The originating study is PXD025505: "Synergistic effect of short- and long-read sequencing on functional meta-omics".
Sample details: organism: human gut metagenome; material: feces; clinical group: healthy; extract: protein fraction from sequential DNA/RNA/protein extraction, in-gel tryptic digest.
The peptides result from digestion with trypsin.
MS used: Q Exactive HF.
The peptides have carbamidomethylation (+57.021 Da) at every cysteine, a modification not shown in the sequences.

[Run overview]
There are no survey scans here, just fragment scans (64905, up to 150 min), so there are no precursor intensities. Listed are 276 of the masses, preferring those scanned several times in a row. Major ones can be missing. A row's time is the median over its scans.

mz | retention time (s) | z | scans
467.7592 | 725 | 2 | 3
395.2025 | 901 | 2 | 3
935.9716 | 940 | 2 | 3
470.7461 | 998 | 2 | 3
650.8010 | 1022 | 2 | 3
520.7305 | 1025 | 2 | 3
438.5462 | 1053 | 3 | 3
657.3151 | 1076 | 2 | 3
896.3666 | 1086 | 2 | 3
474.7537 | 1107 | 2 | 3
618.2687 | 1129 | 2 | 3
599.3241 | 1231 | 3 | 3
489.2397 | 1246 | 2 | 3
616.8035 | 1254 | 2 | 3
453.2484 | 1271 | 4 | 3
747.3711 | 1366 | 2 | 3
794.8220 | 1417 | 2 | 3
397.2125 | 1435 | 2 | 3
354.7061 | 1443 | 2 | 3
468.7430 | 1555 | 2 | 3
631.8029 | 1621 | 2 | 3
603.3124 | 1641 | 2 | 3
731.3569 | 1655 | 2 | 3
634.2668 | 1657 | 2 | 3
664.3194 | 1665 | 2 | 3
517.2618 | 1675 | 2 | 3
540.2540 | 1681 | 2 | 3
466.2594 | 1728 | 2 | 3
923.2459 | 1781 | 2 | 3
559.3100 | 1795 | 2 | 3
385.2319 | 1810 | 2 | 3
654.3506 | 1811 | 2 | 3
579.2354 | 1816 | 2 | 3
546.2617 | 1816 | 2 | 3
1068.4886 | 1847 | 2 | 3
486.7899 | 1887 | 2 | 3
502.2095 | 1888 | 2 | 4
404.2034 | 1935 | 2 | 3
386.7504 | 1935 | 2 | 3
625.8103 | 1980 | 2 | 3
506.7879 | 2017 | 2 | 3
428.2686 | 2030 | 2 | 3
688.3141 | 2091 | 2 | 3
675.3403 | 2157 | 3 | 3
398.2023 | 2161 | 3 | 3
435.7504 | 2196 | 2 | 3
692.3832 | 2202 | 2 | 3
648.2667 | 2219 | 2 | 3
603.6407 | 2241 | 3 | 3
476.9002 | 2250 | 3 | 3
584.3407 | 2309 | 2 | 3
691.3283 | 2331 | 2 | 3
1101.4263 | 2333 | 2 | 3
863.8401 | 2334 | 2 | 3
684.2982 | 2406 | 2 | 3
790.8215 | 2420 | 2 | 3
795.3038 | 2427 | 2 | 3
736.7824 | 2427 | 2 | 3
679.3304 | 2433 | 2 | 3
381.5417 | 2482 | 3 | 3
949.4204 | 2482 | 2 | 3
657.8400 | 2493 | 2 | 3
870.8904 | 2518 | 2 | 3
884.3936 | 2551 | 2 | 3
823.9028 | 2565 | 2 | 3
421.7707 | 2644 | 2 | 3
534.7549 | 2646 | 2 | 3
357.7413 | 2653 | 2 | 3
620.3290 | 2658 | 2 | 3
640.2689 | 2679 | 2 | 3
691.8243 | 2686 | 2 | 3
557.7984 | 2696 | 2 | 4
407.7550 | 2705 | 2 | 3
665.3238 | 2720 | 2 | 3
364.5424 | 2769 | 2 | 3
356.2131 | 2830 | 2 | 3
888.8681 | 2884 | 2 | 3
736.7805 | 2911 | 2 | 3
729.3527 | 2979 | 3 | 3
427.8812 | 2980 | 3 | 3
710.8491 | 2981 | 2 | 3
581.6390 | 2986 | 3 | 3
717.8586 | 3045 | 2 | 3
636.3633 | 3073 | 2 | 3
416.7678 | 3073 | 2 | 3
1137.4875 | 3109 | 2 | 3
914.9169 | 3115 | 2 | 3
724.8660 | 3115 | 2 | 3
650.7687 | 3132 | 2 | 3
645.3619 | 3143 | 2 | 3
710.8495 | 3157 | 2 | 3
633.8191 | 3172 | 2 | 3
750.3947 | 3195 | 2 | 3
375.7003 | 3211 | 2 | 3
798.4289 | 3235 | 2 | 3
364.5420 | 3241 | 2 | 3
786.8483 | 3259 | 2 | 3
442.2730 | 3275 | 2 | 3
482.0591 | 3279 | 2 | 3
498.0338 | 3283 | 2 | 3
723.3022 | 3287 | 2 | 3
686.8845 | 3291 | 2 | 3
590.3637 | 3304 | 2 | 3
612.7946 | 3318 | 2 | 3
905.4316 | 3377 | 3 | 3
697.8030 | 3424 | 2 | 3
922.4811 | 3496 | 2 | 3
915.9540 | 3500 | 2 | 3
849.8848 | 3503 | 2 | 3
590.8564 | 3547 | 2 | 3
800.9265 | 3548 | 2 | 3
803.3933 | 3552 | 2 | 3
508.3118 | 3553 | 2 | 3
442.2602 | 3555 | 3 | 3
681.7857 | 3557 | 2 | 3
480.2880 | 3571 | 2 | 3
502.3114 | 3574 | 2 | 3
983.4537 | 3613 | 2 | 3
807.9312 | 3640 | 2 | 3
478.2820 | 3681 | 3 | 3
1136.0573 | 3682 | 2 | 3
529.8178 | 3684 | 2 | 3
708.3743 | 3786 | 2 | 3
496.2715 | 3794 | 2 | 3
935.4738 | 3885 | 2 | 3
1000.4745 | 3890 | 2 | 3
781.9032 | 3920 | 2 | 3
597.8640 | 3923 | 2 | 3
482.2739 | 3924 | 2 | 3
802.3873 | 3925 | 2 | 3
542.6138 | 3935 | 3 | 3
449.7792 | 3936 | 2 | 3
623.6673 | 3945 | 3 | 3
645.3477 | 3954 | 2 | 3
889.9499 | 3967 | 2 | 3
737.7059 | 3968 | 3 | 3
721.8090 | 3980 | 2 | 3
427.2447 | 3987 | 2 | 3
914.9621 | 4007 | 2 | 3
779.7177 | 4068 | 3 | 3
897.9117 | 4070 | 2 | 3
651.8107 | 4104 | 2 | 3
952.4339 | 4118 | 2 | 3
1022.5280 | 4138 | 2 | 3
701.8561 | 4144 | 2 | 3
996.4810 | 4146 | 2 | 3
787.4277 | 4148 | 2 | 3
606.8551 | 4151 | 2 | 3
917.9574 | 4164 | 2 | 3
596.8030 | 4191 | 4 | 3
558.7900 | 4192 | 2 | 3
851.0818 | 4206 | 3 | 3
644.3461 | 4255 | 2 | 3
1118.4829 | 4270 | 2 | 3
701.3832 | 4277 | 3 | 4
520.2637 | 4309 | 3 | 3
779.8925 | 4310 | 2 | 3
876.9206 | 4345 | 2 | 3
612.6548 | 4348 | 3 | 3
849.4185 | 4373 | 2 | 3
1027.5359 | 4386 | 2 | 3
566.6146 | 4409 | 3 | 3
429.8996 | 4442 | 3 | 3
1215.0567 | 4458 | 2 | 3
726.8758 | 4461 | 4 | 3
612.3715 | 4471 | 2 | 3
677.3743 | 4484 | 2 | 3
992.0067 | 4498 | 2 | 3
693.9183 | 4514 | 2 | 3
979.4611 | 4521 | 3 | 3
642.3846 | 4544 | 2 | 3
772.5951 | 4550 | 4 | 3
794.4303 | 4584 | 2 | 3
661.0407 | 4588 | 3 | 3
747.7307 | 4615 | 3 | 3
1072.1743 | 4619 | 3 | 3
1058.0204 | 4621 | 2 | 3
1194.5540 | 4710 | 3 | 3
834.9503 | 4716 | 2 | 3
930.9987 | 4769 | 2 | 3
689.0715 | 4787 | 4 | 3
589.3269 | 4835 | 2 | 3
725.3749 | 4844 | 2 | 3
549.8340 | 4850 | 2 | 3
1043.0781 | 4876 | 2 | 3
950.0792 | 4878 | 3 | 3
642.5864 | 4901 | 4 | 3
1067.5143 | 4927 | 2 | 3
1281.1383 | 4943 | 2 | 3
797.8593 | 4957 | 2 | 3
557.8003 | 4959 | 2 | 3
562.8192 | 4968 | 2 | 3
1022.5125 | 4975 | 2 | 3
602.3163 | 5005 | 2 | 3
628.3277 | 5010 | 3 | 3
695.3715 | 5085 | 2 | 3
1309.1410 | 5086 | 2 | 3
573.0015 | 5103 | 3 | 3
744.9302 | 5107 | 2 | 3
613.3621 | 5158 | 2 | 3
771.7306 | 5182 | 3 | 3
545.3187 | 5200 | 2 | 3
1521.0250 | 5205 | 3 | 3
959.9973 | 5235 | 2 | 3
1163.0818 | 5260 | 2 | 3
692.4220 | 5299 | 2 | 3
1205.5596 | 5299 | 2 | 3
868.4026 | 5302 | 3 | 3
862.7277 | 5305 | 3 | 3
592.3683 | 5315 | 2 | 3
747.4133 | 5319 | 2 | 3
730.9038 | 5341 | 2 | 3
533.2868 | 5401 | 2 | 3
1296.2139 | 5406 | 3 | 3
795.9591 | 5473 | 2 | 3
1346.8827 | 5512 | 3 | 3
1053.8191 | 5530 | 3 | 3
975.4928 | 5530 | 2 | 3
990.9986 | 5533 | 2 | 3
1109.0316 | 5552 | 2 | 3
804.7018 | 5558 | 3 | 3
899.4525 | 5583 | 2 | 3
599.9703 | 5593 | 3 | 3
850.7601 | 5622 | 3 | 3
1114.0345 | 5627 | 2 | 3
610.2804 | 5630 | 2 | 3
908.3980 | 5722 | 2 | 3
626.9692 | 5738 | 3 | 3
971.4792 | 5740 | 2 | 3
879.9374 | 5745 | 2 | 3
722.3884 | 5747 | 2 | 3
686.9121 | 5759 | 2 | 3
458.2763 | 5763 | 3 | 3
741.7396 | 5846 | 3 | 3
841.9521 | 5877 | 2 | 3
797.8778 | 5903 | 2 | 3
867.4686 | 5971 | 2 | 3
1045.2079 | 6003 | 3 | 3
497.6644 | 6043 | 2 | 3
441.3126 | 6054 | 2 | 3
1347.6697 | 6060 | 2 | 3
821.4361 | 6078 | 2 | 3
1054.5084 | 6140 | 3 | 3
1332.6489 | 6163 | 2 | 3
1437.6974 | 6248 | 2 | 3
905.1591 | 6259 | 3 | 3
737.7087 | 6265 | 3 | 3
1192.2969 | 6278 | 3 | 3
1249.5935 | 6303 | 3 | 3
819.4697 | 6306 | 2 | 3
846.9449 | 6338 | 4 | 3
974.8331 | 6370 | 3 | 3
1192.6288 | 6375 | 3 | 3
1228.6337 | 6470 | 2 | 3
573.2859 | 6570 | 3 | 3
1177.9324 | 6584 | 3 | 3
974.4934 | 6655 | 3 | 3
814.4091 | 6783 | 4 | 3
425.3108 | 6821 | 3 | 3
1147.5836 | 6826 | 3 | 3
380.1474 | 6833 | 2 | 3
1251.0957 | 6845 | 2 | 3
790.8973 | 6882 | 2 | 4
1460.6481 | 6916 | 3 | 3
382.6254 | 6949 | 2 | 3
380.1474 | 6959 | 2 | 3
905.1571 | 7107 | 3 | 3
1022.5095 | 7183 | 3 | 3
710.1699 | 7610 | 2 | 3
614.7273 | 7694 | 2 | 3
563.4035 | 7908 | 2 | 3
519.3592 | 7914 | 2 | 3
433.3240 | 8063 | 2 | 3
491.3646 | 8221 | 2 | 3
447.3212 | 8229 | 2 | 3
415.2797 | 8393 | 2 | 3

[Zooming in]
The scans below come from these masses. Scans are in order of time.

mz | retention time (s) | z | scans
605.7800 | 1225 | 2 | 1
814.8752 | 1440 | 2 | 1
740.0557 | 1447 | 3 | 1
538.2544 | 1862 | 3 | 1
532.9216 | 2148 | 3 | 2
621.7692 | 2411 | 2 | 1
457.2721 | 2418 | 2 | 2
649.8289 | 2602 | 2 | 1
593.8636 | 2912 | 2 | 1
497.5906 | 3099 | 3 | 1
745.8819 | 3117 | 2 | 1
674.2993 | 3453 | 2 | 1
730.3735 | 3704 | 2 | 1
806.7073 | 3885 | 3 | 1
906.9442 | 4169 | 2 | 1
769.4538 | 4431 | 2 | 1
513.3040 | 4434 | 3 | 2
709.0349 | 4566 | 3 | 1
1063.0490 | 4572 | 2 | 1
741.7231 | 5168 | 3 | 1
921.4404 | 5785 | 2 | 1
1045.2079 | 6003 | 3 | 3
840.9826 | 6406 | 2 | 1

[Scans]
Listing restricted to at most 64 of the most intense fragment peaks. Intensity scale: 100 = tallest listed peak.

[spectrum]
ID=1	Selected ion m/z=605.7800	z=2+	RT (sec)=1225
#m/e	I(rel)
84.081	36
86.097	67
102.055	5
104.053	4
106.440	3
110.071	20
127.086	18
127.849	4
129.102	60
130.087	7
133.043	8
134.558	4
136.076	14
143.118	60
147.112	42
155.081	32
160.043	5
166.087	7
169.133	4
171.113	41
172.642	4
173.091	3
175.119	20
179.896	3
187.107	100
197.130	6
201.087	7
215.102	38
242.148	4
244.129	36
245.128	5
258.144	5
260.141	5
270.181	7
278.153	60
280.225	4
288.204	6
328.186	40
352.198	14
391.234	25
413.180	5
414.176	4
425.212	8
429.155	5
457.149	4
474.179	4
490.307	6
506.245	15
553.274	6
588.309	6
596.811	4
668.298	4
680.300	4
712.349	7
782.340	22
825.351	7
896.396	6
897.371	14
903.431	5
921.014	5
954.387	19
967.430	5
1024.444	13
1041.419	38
ID: GLSGNNDQSYR 85%
Fragment assignments: 86.10 (imm. L/I), 136.08 (imm. Y), 143.12 (a2), 171.11 (b2), 175.12 (y1), 258.14 (b3), 425.21 (y3), 553.27 (y4), 668.30 (y5), 782.34 (y6), 896.40 (y7)

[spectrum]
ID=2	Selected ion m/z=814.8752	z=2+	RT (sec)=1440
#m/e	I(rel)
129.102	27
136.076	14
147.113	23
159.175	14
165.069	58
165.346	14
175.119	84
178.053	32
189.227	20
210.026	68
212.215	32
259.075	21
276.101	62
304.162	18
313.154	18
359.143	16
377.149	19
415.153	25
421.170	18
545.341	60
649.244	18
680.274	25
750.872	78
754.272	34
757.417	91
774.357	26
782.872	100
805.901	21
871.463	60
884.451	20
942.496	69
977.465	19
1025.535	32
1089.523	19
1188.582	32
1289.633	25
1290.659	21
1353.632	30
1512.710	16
ID: M[Oxidation]QTYM[Oxidation]ANPDKIER 99%
Fragment assignments: 136.08 (imm. Y), 175.12 (y1), 259.08 (b2-NH3), 276.10 (b2), 304.16 (y2), 359.14 (b3-H2O), 377.15 (b3), 545.34 (y4), 757.42 (y6), 782.87 (precursor-CH4SO^2), 871.46 (y7), 942.50 (y8), 1025.54 (y9-CH4SO), 1089.52 (y9), 1353.63 (y11)

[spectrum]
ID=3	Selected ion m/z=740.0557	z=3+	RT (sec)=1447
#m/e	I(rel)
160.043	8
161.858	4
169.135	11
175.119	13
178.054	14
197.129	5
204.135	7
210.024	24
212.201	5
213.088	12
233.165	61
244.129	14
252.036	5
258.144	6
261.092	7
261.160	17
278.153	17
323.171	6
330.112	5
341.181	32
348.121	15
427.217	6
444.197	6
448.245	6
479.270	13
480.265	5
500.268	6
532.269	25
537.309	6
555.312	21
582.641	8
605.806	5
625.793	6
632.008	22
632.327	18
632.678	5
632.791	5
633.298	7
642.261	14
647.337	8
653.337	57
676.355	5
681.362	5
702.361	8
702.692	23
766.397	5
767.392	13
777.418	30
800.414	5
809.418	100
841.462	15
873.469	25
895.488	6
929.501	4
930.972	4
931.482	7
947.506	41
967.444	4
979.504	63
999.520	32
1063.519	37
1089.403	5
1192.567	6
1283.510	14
ID: IFPDKPVTEKPAETR[Methyl]M[Oxidation]GSGK 35%
Fragment assignments: 169.14 (PV-CO internal), 197.13 (PV internal), 204.14 (y2), 213.09 (PD internal), 233.17 (a2), 244.13 (DK internal), 258.14 (EK internal), 261.16 (b2), 341.18 (b6-NH3^2), 427.22 (PVTE internal), 500.27 (y10-CH4SO^2), 532.27 (y10^2), 555.31 (PVTEK internal), 647.34 (y6-H2O), 653.34 (y18^3), 681.36 (b6-NH3), 702.36 (y13-H2O^2), 766.40 (y7), 777.42 (b14^2), 800.41 (y15-H2O^2), 809.42 (y15^2), 841.46 (y16-CH4SO^2), 873.47 (y16^2), 930.97 (y17^2), 947.51 (y18-CH4SO^2), 979.50 (y18^2), 999.52 (b18-NH3^2), 1063.52 (y10)

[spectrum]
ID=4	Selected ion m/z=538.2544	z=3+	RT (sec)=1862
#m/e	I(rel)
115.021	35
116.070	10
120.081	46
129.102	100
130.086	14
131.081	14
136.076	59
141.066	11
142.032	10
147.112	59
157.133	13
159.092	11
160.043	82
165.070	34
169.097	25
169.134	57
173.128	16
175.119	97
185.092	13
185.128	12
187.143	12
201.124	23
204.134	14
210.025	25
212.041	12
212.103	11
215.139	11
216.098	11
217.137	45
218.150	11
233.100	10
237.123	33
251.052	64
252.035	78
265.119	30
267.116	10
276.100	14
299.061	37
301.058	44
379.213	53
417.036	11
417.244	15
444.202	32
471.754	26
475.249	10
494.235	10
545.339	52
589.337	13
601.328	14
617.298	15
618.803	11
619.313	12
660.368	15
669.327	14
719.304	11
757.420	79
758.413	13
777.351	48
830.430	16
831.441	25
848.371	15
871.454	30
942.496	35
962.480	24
Compared with scan 2, the neutral mass is about 15.99 Da lighter. Shared peaks include that scan's b2, y1, y4, y6, y7 and y8.
ID: M[Oxidation]QTYMANPDKIER 99%
Fragment assignments: 136.08 (imm. Y), 175.12 (y1), 212.10 (b2-CH4SO), 276.10 (b2), 379.21 (y6^2), 417.24 (y3), 471.75 (y8^2), 545.34 (y4), 618.80 (y10^2), 660.37 (y5), 669.33 (y11^2), 757.42 (y6), 871.45 (y7), 942.50 (y8)

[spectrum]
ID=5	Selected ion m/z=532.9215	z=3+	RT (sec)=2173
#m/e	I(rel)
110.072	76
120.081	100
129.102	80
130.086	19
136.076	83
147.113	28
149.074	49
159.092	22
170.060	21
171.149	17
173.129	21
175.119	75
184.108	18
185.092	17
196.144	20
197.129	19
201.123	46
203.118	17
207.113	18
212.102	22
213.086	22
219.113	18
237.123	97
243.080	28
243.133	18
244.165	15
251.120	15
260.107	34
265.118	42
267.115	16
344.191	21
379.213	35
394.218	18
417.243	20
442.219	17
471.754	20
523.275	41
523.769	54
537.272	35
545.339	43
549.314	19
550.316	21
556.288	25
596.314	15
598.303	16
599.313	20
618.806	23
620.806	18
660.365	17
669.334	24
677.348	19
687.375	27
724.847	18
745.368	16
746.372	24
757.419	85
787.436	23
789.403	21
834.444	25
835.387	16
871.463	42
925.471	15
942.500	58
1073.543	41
Relative to scan 4, the neutral mass is about 16.00 Da lighter. The peaks in common include that scan's y5, y6, y6^2, y7, y8, y8^2, y10^2 and y11^2. Moved by the same mass: that scan's b2 to 260.11.
ID: MQTYMANPDKIER 99%
Fragment assignments: 136.08 (imm. Y), 175.12 (y1), 243.08 (b2-NH3), 260.11 (b2), 379.21 (y6^2), 417.24 (y3), 471.75 (y8^2), 537.27 (y9^2), 545.34 (y4), 618.81 (y10^2), 660.37 (y5), 669.33 (y11^2), 724.85 (y12-NH3^2), 757.42 (y6), 871.46 (y7), 925.47 (y8-NH3), 942.50 (y8), 1073.54 (y9)

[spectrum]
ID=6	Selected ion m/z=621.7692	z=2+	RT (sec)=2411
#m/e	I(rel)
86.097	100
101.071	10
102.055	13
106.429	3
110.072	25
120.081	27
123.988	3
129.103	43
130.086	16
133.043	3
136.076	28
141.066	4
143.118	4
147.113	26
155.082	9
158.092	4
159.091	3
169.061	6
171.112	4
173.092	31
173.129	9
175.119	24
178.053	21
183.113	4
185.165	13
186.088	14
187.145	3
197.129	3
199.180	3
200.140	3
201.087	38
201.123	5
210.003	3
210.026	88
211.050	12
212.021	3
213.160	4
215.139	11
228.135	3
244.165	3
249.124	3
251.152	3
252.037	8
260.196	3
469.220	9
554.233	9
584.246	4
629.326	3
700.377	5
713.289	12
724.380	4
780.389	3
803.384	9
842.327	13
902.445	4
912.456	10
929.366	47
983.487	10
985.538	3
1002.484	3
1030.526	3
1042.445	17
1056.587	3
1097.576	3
ID: AEISEEDYMR 99%
Fragment assignments: 86.10 (imm. L/I), 102.06 (imm. E), 136.08 (imm. Y), 158.09 (y1-NH3), 173.09 (a2), 175.12 (y1), 201.09 (b2), 469.22 (y3), 584.25 (y4), 713.29 (y5), 842.33 (y6), 929.37 (y7), 1042.45 (y8)

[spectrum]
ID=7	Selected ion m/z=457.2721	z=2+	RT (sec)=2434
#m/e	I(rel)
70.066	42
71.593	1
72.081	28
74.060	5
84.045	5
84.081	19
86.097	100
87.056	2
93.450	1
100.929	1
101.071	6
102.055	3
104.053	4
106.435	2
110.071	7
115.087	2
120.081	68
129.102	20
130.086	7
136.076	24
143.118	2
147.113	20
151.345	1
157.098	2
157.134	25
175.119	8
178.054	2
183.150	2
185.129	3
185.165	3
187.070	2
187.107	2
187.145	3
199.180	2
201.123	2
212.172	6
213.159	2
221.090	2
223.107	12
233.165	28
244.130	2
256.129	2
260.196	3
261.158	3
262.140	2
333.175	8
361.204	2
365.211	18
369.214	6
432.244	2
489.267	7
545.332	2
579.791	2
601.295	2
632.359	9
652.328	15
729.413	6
ID: ALPSALVDK 99%
Fragment assignments: 70.07 (imm. P), 72.08 (imm. V), 84.08 (imm. K-NH3), 86.10 (imm. L/I), 129.10 (y1-H2O), 130.09 (y1-NH3), 147.11 (y1), 157.13 (a2), 185.13 (b2), 185.17 (LV-CO internal), 213.16 (LV internal), 244.13 (y2-H2O), 256.13 (PSA internal), 262.14 (y2), 361.20 (y3), 365.21 (y7^2), 369.21 (b4), 545.33 (y5), 632.36 (y6), 729.41 (y7)

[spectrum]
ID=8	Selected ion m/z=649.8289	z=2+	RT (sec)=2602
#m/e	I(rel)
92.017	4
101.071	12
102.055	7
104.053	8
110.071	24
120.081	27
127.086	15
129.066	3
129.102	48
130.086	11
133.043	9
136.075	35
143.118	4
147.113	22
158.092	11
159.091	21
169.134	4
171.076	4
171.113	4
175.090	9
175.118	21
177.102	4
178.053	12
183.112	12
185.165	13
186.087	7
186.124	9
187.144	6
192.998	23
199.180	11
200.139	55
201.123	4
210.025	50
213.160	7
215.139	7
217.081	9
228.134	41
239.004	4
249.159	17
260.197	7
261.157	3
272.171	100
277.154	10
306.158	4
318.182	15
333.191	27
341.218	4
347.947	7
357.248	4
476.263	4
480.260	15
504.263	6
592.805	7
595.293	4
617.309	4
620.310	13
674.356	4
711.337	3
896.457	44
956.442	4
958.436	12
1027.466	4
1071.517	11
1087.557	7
ID: NIITFDAHDPR 99%
Fragment assignments: 110.07 (imm. H), 120.08 (imm. F), 158.09 (y1-NH3), 175.12 (y1), 200.14 (a2), 228.13 (b2), 272.17 (y2), 341.22 (b3), 592.81 (y10^2), 595.29 (y5), 958.44 (y8), 1071.52 (y9)

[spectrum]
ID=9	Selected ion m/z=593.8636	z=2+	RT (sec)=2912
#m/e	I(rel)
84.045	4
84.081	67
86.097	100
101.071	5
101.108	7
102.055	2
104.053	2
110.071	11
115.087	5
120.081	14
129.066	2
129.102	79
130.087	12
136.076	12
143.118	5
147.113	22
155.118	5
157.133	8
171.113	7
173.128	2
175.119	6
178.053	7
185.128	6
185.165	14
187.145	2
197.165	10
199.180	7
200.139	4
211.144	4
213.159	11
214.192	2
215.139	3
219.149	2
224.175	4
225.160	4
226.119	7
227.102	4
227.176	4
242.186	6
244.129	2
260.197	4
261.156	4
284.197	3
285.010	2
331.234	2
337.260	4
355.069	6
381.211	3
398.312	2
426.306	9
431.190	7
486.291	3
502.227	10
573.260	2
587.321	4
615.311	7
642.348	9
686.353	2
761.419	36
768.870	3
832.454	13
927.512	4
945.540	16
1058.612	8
ID: KLLAPGFEAIK 99%
Fragment assignments: 84.05 (imm. E-H2O), 84.08 (imm. K-NH3), 86.10 (imm. L/I), 101.11 (a1), 102.06 (imm. E), 120.08 (imm. F), 129.10 (y1-H2O), 130.09 (y1-NH3), 147.11 (y1), 157.13 (LA-CO internal), 185.13 (LA internal), 199.18 (LL-CO internal), 214.19 (a2), 224.18 (b2-H2O), 225.16 (b2-NH3), 226.12 (APG internal), 227.18 (LL internal), 242.19 (b2), 260.20 (y2), 331.23 (y3), 337.26 (b3-H2O), 381.21 (y7^2), 398.31 (a4), 426.31 (b4), 431.19 (PGFE internal), 502.23 (PGFEA internal), 615.31 (PGFEAI internal), 761.42 (y7), 832.45 (y8), 945.54 (y9)

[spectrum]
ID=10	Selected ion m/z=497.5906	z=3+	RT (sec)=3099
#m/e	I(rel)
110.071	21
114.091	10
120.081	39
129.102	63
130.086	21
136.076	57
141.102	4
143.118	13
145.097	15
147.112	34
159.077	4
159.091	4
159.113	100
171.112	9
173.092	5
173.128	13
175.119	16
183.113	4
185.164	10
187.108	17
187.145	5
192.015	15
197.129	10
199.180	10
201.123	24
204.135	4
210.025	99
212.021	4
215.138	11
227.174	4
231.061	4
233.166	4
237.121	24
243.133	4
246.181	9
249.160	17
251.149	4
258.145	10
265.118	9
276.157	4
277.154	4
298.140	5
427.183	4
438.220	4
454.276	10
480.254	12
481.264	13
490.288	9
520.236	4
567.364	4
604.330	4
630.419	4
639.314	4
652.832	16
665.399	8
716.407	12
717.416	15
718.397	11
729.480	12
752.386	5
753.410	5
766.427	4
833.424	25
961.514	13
ID: SVDDIKDLDTLEK 99%
Fragment assignments: 129.10 (y1-H2O), 130.09 (y1-NH3), 147.11 (y1), 159.11 (a2), 187.11 (b2), 258.15 (y2-H2O), 276.16 (y2), 481.26 (y8^2), 490.29 (y4), 652.83 (y11^2), 718.40 (y6), 833.42 (y7), 961.51 (y8)

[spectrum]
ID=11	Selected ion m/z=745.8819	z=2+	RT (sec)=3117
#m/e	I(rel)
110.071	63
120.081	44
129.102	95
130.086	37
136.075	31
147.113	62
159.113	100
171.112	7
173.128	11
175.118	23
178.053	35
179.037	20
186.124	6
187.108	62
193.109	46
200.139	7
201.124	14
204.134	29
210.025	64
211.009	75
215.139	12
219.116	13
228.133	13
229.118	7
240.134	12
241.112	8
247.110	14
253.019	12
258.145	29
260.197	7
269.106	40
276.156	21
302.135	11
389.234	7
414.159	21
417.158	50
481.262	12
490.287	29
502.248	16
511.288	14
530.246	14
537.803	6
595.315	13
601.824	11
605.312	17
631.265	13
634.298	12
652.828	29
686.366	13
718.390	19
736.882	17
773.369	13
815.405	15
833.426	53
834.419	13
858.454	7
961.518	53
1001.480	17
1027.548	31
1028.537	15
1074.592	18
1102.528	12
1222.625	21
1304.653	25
The same neutral mass as scan 10, at another charge and at about the same time. Recurring here: scan 10's y1, y2, y4, y6, y7, y8, y8^2 and y11^2.
ID: SVDDIKDLDTLEK 99%
Fragment assignments: 129.10 (y1-H2O), 130.09 (y1-NH3), 147.11 (y1), 159.11 (a2), 187.11 (b2), 201.12 (DI-CO internal), 215.14 (TL internal), 229.12 (DI internal), 258.15 (y2-H2O), 276.16 (y2), 302.14 (b3), 389.23 (y3), 417.16 (b4), 481.26 (y8^2), 490.29 (y4), 502.25 (a5), 530.25 (b5), 537.80 (y9^2), 595.32 (y10^2), 605.31 (y5), 652.83 (y11^2), 718.39 (y6), 736.88 (precursor-H2O^2), 773.37 (b7), 815.41 (y7-H2O), 833.43 (y7), 961.52 (y8), 1001.48 (b9), 1074.59 (y9), 1102.53 (b10), 1304.65 (y11)

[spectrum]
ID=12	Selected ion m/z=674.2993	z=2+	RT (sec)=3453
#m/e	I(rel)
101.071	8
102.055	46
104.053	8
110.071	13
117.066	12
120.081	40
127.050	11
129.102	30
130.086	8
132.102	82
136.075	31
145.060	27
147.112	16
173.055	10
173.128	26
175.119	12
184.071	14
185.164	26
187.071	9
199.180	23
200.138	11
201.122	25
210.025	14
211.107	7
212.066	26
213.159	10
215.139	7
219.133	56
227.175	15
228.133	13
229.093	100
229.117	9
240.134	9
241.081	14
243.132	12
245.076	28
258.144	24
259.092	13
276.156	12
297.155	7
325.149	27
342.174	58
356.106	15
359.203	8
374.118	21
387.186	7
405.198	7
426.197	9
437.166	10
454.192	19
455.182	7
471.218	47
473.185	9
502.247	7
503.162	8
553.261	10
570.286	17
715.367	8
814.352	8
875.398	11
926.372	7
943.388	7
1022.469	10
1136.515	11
ID: NNLEVEDEEGSL 99%
Fragment assignments: 102.06 (imm. E), 117.07 (GS-CO internal), 127.05 (GS-H2O internal), 132.10 (y1), 145.06 (GS internal), 187.07 (EG internal), 200.14 (NL-CO internal), 201.12 (y2-H2O), 211.11 (EV-H2O internal), 212.07 (b2-NH3), 215.14 (LE-CO internal), 219.13 (y2), 228.13 (NL internal), 229.09 (b2), 229.12 (EV internal), 241.08 (EE-H2O internal), 243.13 (LE internal), 245.08 (ED internal), 258.14 (y3-H2O), 259.09 (EE internal), 276.16 (y3), 325.15 (b3-NH3), 342.17 (b3), 356.11 (EDE-H2O internal), 374.12 (EDE internal), 387.19 (y4-H2O), 405.20 (y4), 454.19 (b4-NH3), 471.22 (b4), 473.19 (EVED internal), 503.16 (EDEE internal), 553.26 (b5-NH3), 570.29 (b5), 814.35 (b7), 926.37 (b8-NH3), 943.39 (b8)

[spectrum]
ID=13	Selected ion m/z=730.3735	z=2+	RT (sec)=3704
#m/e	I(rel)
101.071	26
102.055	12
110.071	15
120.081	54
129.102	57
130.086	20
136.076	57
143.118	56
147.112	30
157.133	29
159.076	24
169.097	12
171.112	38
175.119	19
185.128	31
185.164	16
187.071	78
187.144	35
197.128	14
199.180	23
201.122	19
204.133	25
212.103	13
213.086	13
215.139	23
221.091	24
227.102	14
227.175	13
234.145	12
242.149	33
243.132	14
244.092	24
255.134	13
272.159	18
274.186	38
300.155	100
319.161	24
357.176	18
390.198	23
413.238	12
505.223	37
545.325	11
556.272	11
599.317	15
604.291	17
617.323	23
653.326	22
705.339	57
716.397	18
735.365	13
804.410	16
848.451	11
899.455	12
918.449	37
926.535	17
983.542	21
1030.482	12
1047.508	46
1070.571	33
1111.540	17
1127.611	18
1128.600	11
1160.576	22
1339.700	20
ID: DALLENVTVDADGK 80%; else DALLENVTVADDGK 5%
Fragment assignments for the leading candidate: 102.06 (imm. E), 129.10 (y1-H2O), 130.09 (y1-NH3), 147.11 (y1), 159.08 (a2), 187.07 (b2), 204.13 (y2), 244.09 (ADG internal), 272.16 (a3), 300.16 (b3), 319.16 (y3), 357.18 (LEN internal), 390.20 (y4), 413.24 (b4), 505.22 (y5), 604.29 (y6), 705.34 (y7), 804.41 (y8), 918.45 (y9), 1160.58 (y11)

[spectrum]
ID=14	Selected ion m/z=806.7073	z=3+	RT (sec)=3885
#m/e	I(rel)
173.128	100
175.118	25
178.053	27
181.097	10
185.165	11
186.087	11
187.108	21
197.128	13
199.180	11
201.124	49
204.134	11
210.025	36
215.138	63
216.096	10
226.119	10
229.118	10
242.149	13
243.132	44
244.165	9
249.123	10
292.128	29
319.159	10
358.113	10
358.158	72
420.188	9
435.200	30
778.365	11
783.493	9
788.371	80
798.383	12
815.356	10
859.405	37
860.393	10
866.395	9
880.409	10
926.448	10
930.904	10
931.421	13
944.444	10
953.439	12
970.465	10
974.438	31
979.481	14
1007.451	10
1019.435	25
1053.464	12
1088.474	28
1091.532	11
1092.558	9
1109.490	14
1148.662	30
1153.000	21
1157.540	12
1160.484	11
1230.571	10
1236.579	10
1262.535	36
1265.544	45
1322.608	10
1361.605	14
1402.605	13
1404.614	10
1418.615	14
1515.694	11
ID: IEDISGFTHGVGWCAPQQGACK 99%
Fragment assignments: 215.14 (a2), 243.13 (b2), 292.13 (SGF internal), 358.16 (b3), 435.20 (y4), 788.37 (y7), 859.41 (y8), 930.90 (y17^2), 974.44 (y18^2), 1019.44 (y9), 1088.47 (y20^2), 1153.00 (y21^2), 1262.54 (y11), 1361.61 (y12), 1418.62 (y13)

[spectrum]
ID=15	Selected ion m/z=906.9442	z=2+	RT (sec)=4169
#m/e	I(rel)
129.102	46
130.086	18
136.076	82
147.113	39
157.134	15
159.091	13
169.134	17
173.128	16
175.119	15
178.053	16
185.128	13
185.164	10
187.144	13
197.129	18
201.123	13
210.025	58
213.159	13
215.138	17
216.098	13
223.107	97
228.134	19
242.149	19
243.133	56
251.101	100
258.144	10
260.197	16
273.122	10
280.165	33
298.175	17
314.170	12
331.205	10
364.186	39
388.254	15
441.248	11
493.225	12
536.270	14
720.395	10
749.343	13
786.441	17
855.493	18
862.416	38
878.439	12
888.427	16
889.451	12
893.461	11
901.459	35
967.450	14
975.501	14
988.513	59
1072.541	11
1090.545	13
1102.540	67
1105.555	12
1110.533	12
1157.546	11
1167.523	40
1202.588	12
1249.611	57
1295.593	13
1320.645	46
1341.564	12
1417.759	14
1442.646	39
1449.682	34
ID: SYLEAFNSN[Deamidated]GNNLQLK 98%
Fragment assignments: 129.10 (y1-H2O), 130.09 (y1-NH3), 136.08 (imm. Y), 147.11 (y1), 215.14 (LE-CO internal), 223.11 (a2), 228.13 (NL internal), 242.15 (LQ internal), 243.13 (LE internal), 251.10 (b2), 260.20 (y2), 314.17 (LEA internal), 364.19 (b3), 388.25 (y3), 493.23 (b4), 786.44 (y7), 901.46 (y8), 988.51 (y9), 1102.54 (y10), 1249.61 (y11), 1320.65 (y12), 1449.68 (y13)

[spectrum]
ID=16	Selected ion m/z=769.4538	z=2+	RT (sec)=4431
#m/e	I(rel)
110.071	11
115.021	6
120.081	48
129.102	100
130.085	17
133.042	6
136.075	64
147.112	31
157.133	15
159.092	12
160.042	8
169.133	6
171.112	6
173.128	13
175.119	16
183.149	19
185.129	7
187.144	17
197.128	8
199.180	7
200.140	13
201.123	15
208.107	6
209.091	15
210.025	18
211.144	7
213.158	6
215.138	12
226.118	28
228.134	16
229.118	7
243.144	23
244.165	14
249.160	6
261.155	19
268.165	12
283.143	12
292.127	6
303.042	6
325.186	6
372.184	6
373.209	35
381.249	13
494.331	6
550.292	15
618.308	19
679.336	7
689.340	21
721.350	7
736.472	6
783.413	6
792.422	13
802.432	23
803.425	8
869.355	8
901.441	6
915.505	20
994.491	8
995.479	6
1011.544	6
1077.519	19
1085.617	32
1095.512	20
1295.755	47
ID: KNPLGLIIALDENK 99%
Fragment assignments: 129.10 (y1-H2O), 130.09 (y1-NH3), 147.11 (y1), 226.12 (b2-NH3), 243.14 (b2), 261.16 (y2), 268.17 (PLG internal), 325.19 (NPL internal), 372.18 (y3-H2O), 381.25 (PLGL internal), 494.33 (PLGLI internal), 618.31 (y5), 689.34 (y6), 736.47 (b7), 802.43 (y7), 915.51 (y8), 1085.62 (y10), 1295.76 (y12)

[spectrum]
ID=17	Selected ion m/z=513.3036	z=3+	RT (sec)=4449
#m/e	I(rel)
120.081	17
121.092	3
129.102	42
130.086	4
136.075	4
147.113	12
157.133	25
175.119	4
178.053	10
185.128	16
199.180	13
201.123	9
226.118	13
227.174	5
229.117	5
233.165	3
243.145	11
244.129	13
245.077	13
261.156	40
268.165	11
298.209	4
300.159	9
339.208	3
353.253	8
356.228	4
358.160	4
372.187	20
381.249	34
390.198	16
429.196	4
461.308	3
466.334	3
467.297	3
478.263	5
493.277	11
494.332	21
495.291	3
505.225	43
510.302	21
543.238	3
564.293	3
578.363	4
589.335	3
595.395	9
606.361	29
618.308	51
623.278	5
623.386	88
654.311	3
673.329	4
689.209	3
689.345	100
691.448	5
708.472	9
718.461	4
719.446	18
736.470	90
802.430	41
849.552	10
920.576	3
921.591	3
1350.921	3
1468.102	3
The same neutral mass as scan 16, in a different charge state and at about the same time. The peaks in common include that scan's b2, b7, y1, y2, y5, y6 and y7.
ID: KNPLGLIIALDENK 99%
Fragment assignments: 129.10 (y1-H2O), 130.09 (y1-NH3), 147.11 (y1), 157.13 (IA-CO internal), 185.13 (IA internal), 199.18 (LI-CO internal), 201.12 (LD-CO internal), 226.12 (b2-NH3), 227.17 (LI internal), 229.12 (LD internal), 243.15 (b2), 244.13 (y2-NH3), 245.08 (DE internal), 261.16 (y2), 268.17 (PLG internal), 358.16 (LDE internal), 372.19 (y3-H2O), 381.25 (PLGL internal), 390.20 (y3), 429.20 (ALDE internal), 493.28 (b5-NH3), 494.33 (PLGLI internal), 505.23 (y4), 510.30 (b5), 595.40 (a6), 606.36 (b6-NH3), 618.31 (y5), 623.39 (b6), 689.35 (y6), 708.47 (a7), 718.46 (b7-H2O), 719.45 (b7-NH3), 736.47 (b7), 802.43 (y7), 849.55 (b8)

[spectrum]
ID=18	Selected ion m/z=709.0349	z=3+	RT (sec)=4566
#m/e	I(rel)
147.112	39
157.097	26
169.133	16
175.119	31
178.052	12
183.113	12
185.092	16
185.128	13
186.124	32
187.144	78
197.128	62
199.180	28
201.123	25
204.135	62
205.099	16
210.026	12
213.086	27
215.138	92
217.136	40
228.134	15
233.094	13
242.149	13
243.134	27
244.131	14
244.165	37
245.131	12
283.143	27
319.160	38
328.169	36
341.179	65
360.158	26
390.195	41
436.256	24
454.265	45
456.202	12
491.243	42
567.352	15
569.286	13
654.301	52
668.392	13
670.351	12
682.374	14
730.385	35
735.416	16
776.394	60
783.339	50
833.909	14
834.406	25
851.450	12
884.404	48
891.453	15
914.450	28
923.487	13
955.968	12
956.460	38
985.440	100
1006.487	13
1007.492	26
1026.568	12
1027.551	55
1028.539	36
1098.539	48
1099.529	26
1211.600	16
ID: ITMLDPDKLITTEYTADGK 90%
Fragment assignments: 147.11 (y1), 185.09 (DP-CO internal), 186.12 (y2-H2O), 187.14 (a2), 197.13 (b2-H2O), 204.14 (y2), 205.10 (TM-CO internal), 213.09 (DP internal), 215.14 (b2), 217.14 (ML-CO internal), 233.09 (TM internal), 245.13 (ML internal), 319.16 (y3), 328.17 (b3-H2O), 341.18 (PDK internal), 360.16 (MLD internal), 390.20 (y4), 454.27 (PDKL internal), 456.20 (DPDK internal), 491.24 (y5), 654.30 (y6), 668.39 (PDKLIT internal), 670.35 (y12^2), 776.39 (y14^2), 783.34 (y7), 833.91 (y15^2), 834.41 (y15^2+i), 884.40 (y8), 914.45 (b8), 955.97 (y17^2), 985.44 (y9), 1006.49 (y18^2), 1027.55 (b9), 1098.54 (y10), 1211.60 (y11)

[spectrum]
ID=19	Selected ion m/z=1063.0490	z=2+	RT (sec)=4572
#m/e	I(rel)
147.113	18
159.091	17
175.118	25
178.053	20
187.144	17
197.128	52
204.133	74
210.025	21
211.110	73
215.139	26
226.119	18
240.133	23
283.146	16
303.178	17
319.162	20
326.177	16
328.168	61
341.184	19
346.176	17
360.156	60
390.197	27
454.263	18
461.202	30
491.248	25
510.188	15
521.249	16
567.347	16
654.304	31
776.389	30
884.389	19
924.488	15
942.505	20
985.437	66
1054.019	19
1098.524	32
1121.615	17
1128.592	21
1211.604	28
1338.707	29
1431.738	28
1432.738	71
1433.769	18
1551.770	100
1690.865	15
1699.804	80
The same neutral mass as scan 18, at another charge and at about the same time. Shared peaks include scan 18's y4, y5, y6, y8, y9, y10, y11 and y14^2.
ID: ITMLDPDKLITTEYTADGK 90%
Fragment assignments: 147.11 (y1), 187.14 (a2), 197.13 (b2-H2O), 204.13 (y2), 215.14 (b2), 319.16 (y3), 328.17 (b3-H2O), 346.18 (b3), 360.16 (MLD internal), 390.20 (y4), 454.26 (PDKL internal), 461.20 (TMLD internal), 491.25 (y5), 567.35 (PDKLI internal), 654.30 (y6), 776.39 (y14^2), 884.39 (y8), 985.44 (y9), 1054.02 (precursor-H2O^2), 1098.52 (y10), 1211.60 (y11), 1551.77 (y14)

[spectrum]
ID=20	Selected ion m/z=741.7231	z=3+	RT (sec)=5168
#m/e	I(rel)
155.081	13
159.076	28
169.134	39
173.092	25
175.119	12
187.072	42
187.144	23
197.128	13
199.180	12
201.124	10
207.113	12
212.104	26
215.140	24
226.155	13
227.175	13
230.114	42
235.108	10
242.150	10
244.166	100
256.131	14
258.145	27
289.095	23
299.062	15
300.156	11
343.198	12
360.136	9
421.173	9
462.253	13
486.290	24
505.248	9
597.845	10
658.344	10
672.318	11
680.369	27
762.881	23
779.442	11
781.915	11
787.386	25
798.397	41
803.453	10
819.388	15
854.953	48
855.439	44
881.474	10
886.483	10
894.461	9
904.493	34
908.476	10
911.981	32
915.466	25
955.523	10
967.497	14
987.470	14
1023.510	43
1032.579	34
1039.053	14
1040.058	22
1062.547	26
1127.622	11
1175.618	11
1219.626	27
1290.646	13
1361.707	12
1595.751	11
ID: ATTQLLAYADIFKEGDELPK 99%
Fragment assignments: 155.08 (b2-H2O), 173.09 (b2), 226.16 (y2-H2O), 244.17 (y2), 256.13 (b3-H2O), 300.16 (ADI internal), 343.20 (TQL internal), 421.17 (AYAD internal), 486.29 (y4), 658.34 (y6), 762.88 (y13^2), 787.39 (y7), 798.40 (y14^2), 854.95 (y15^2), 915.47 (y8), 1062.55 (y9), 1175.62 (y10), 1290.65 (y11), 1361.71 (y12)

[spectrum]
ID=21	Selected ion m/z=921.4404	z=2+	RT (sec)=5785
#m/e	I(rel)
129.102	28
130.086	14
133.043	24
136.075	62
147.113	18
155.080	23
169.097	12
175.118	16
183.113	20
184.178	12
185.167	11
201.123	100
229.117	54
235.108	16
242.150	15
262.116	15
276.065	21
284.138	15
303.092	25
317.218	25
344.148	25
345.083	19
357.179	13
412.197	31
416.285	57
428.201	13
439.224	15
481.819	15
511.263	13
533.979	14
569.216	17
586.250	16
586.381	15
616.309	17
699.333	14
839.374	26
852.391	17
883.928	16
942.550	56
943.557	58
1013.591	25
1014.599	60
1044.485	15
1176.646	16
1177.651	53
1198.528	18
ID: no peptide assigned

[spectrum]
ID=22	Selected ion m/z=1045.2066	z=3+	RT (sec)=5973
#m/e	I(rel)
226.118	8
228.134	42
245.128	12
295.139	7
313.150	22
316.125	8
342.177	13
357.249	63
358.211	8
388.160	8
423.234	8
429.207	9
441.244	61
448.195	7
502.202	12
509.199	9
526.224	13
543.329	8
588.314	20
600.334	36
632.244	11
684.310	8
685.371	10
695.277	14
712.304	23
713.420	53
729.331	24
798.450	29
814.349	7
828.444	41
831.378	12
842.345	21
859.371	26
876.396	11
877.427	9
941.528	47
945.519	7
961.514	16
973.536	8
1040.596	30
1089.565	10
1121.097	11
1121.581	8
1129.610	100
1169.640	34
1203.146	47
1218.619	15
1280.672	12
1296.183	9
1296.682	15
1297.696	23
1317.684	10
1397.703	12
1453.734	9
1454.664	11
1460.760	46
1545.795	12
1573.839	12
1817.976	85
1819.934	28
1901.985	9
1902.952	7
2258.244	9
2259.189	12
ID: NLNSNWFPAGSKPFIYQEVIDLGGEPIK 99%
Fragment assignments: 226.12 (PAG internal), 228.13 (b2), 245.13 (FP internal), 313.15 (PAGS internal), 316.13 (NSN internal), 342.18 (b3), 357.25 (y3), 358.21 (PFI internal), 388.16 (SNW internal), 429.21 (b4), 441.24 (PAGSK internal), 448.20 (NWF internal), 502.20 (NSNW internal), 526.22 (b5-NH3), 600.33 (y6), 712.30 (b6-NH3), 713.42 (y7), 729.33 (b6), 828.44 (y8), 859.37 (b7-NH3), 876.40 (b7), 941.53 (y9), 973.54 (y17^2), 1040.60 (y10), 1121.10 (y21-NH3^2), 1129.61 (y21^2), 1169.64 (y11), 1203.15 (y22^2), 1280.67 (y12-NH3), 1296.18 (y23^2), 1296.68 (y23^2+i), 1297.70 (y12), 1453.73 (y26^2), 1460.76 (y13), 1573.84 (y14), 1817.98 (y16)

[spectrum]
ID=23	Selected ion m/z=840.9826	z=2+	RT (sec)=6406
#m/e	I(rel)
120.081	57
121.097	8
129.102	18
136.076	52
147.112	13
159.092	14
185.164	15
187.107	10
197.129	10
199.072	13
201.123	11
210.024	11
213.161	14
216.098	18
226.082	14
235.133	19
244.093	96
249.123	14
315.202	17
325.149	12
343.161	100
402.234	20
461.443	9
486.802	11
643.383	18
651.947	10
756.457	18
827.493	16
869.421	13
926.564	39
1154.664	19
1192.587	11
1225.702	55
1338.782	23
ID: NEVIADIVALLQSPAK 99%
Fragment assignments: 129.10 (y1-H2O), 147.11 (y1), 185.16 (VI-CO internal), 201.12 (y2-NH3), 213.16 (VI internal), 216.10 (a2), 226.08 (b2-H2O), 244.09 (b2), 315.20 (y3), 325.15 (b3-H2O), 343.16 (b3), 402.23 (y4), 643.38 (y6), 756.46 (y7), 827.49 (y8), 926.56 (y9), 1154.66 (y11), 1225.70 (y12), 1338.78 (y13)

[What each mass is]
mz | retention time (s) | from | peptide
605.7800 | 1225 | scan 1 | GLSGNNDQSYR
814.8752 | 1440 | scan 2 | M[Oxidation]QTYM[Oxidation]ANPDKIER
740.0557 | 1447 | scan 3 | IFPDKPVTEKPAETR[Methyl]M[Oxidation]GSGK (only a guess)
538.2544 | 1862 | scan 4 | M[Oxidation]QTYMANPDKIER
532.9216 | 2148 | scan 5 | MQTYMANPDKIER
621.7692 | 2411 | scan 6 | AEISEEDYMR
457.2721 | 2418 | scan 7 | ALPSALVDK
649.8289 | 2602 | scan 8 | NIITFDAHDPR
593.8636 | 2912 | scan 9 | KLLAPGFEAIK
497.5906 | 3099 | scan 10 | SVDDIKDLDTLEK
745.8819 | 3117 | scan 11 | SVDDIKDLDTLEK
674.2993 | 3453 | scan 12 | NNLEVEDEEGSL
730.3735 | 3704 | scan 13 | DALLENVTVDADGK (uncertain)
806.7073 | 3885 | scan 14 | IEDISGFTHGVGWCAPQQGACK
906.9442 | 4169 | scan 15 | SYLEAFNSN[Deamidated]GNNLQLK
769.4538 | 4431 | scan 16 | KNPLGLIIALDENK
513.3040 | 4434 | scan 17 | KNPLGLIIALDENK
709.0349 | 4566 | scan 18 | ITMLDPDKLITTEYTADGK
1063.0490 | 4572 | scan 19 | ITMLDPDKLITTEYTADGK
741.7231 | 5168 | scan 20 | ATTQLLAYADIFKEGDELPK
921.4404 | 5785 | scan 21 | unassigned
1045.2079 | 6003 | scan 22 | NLNSNWFPAGSKPFIYQEVIDLGGEPIK
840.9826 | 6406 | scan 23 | NEVIADIVALLQSPAK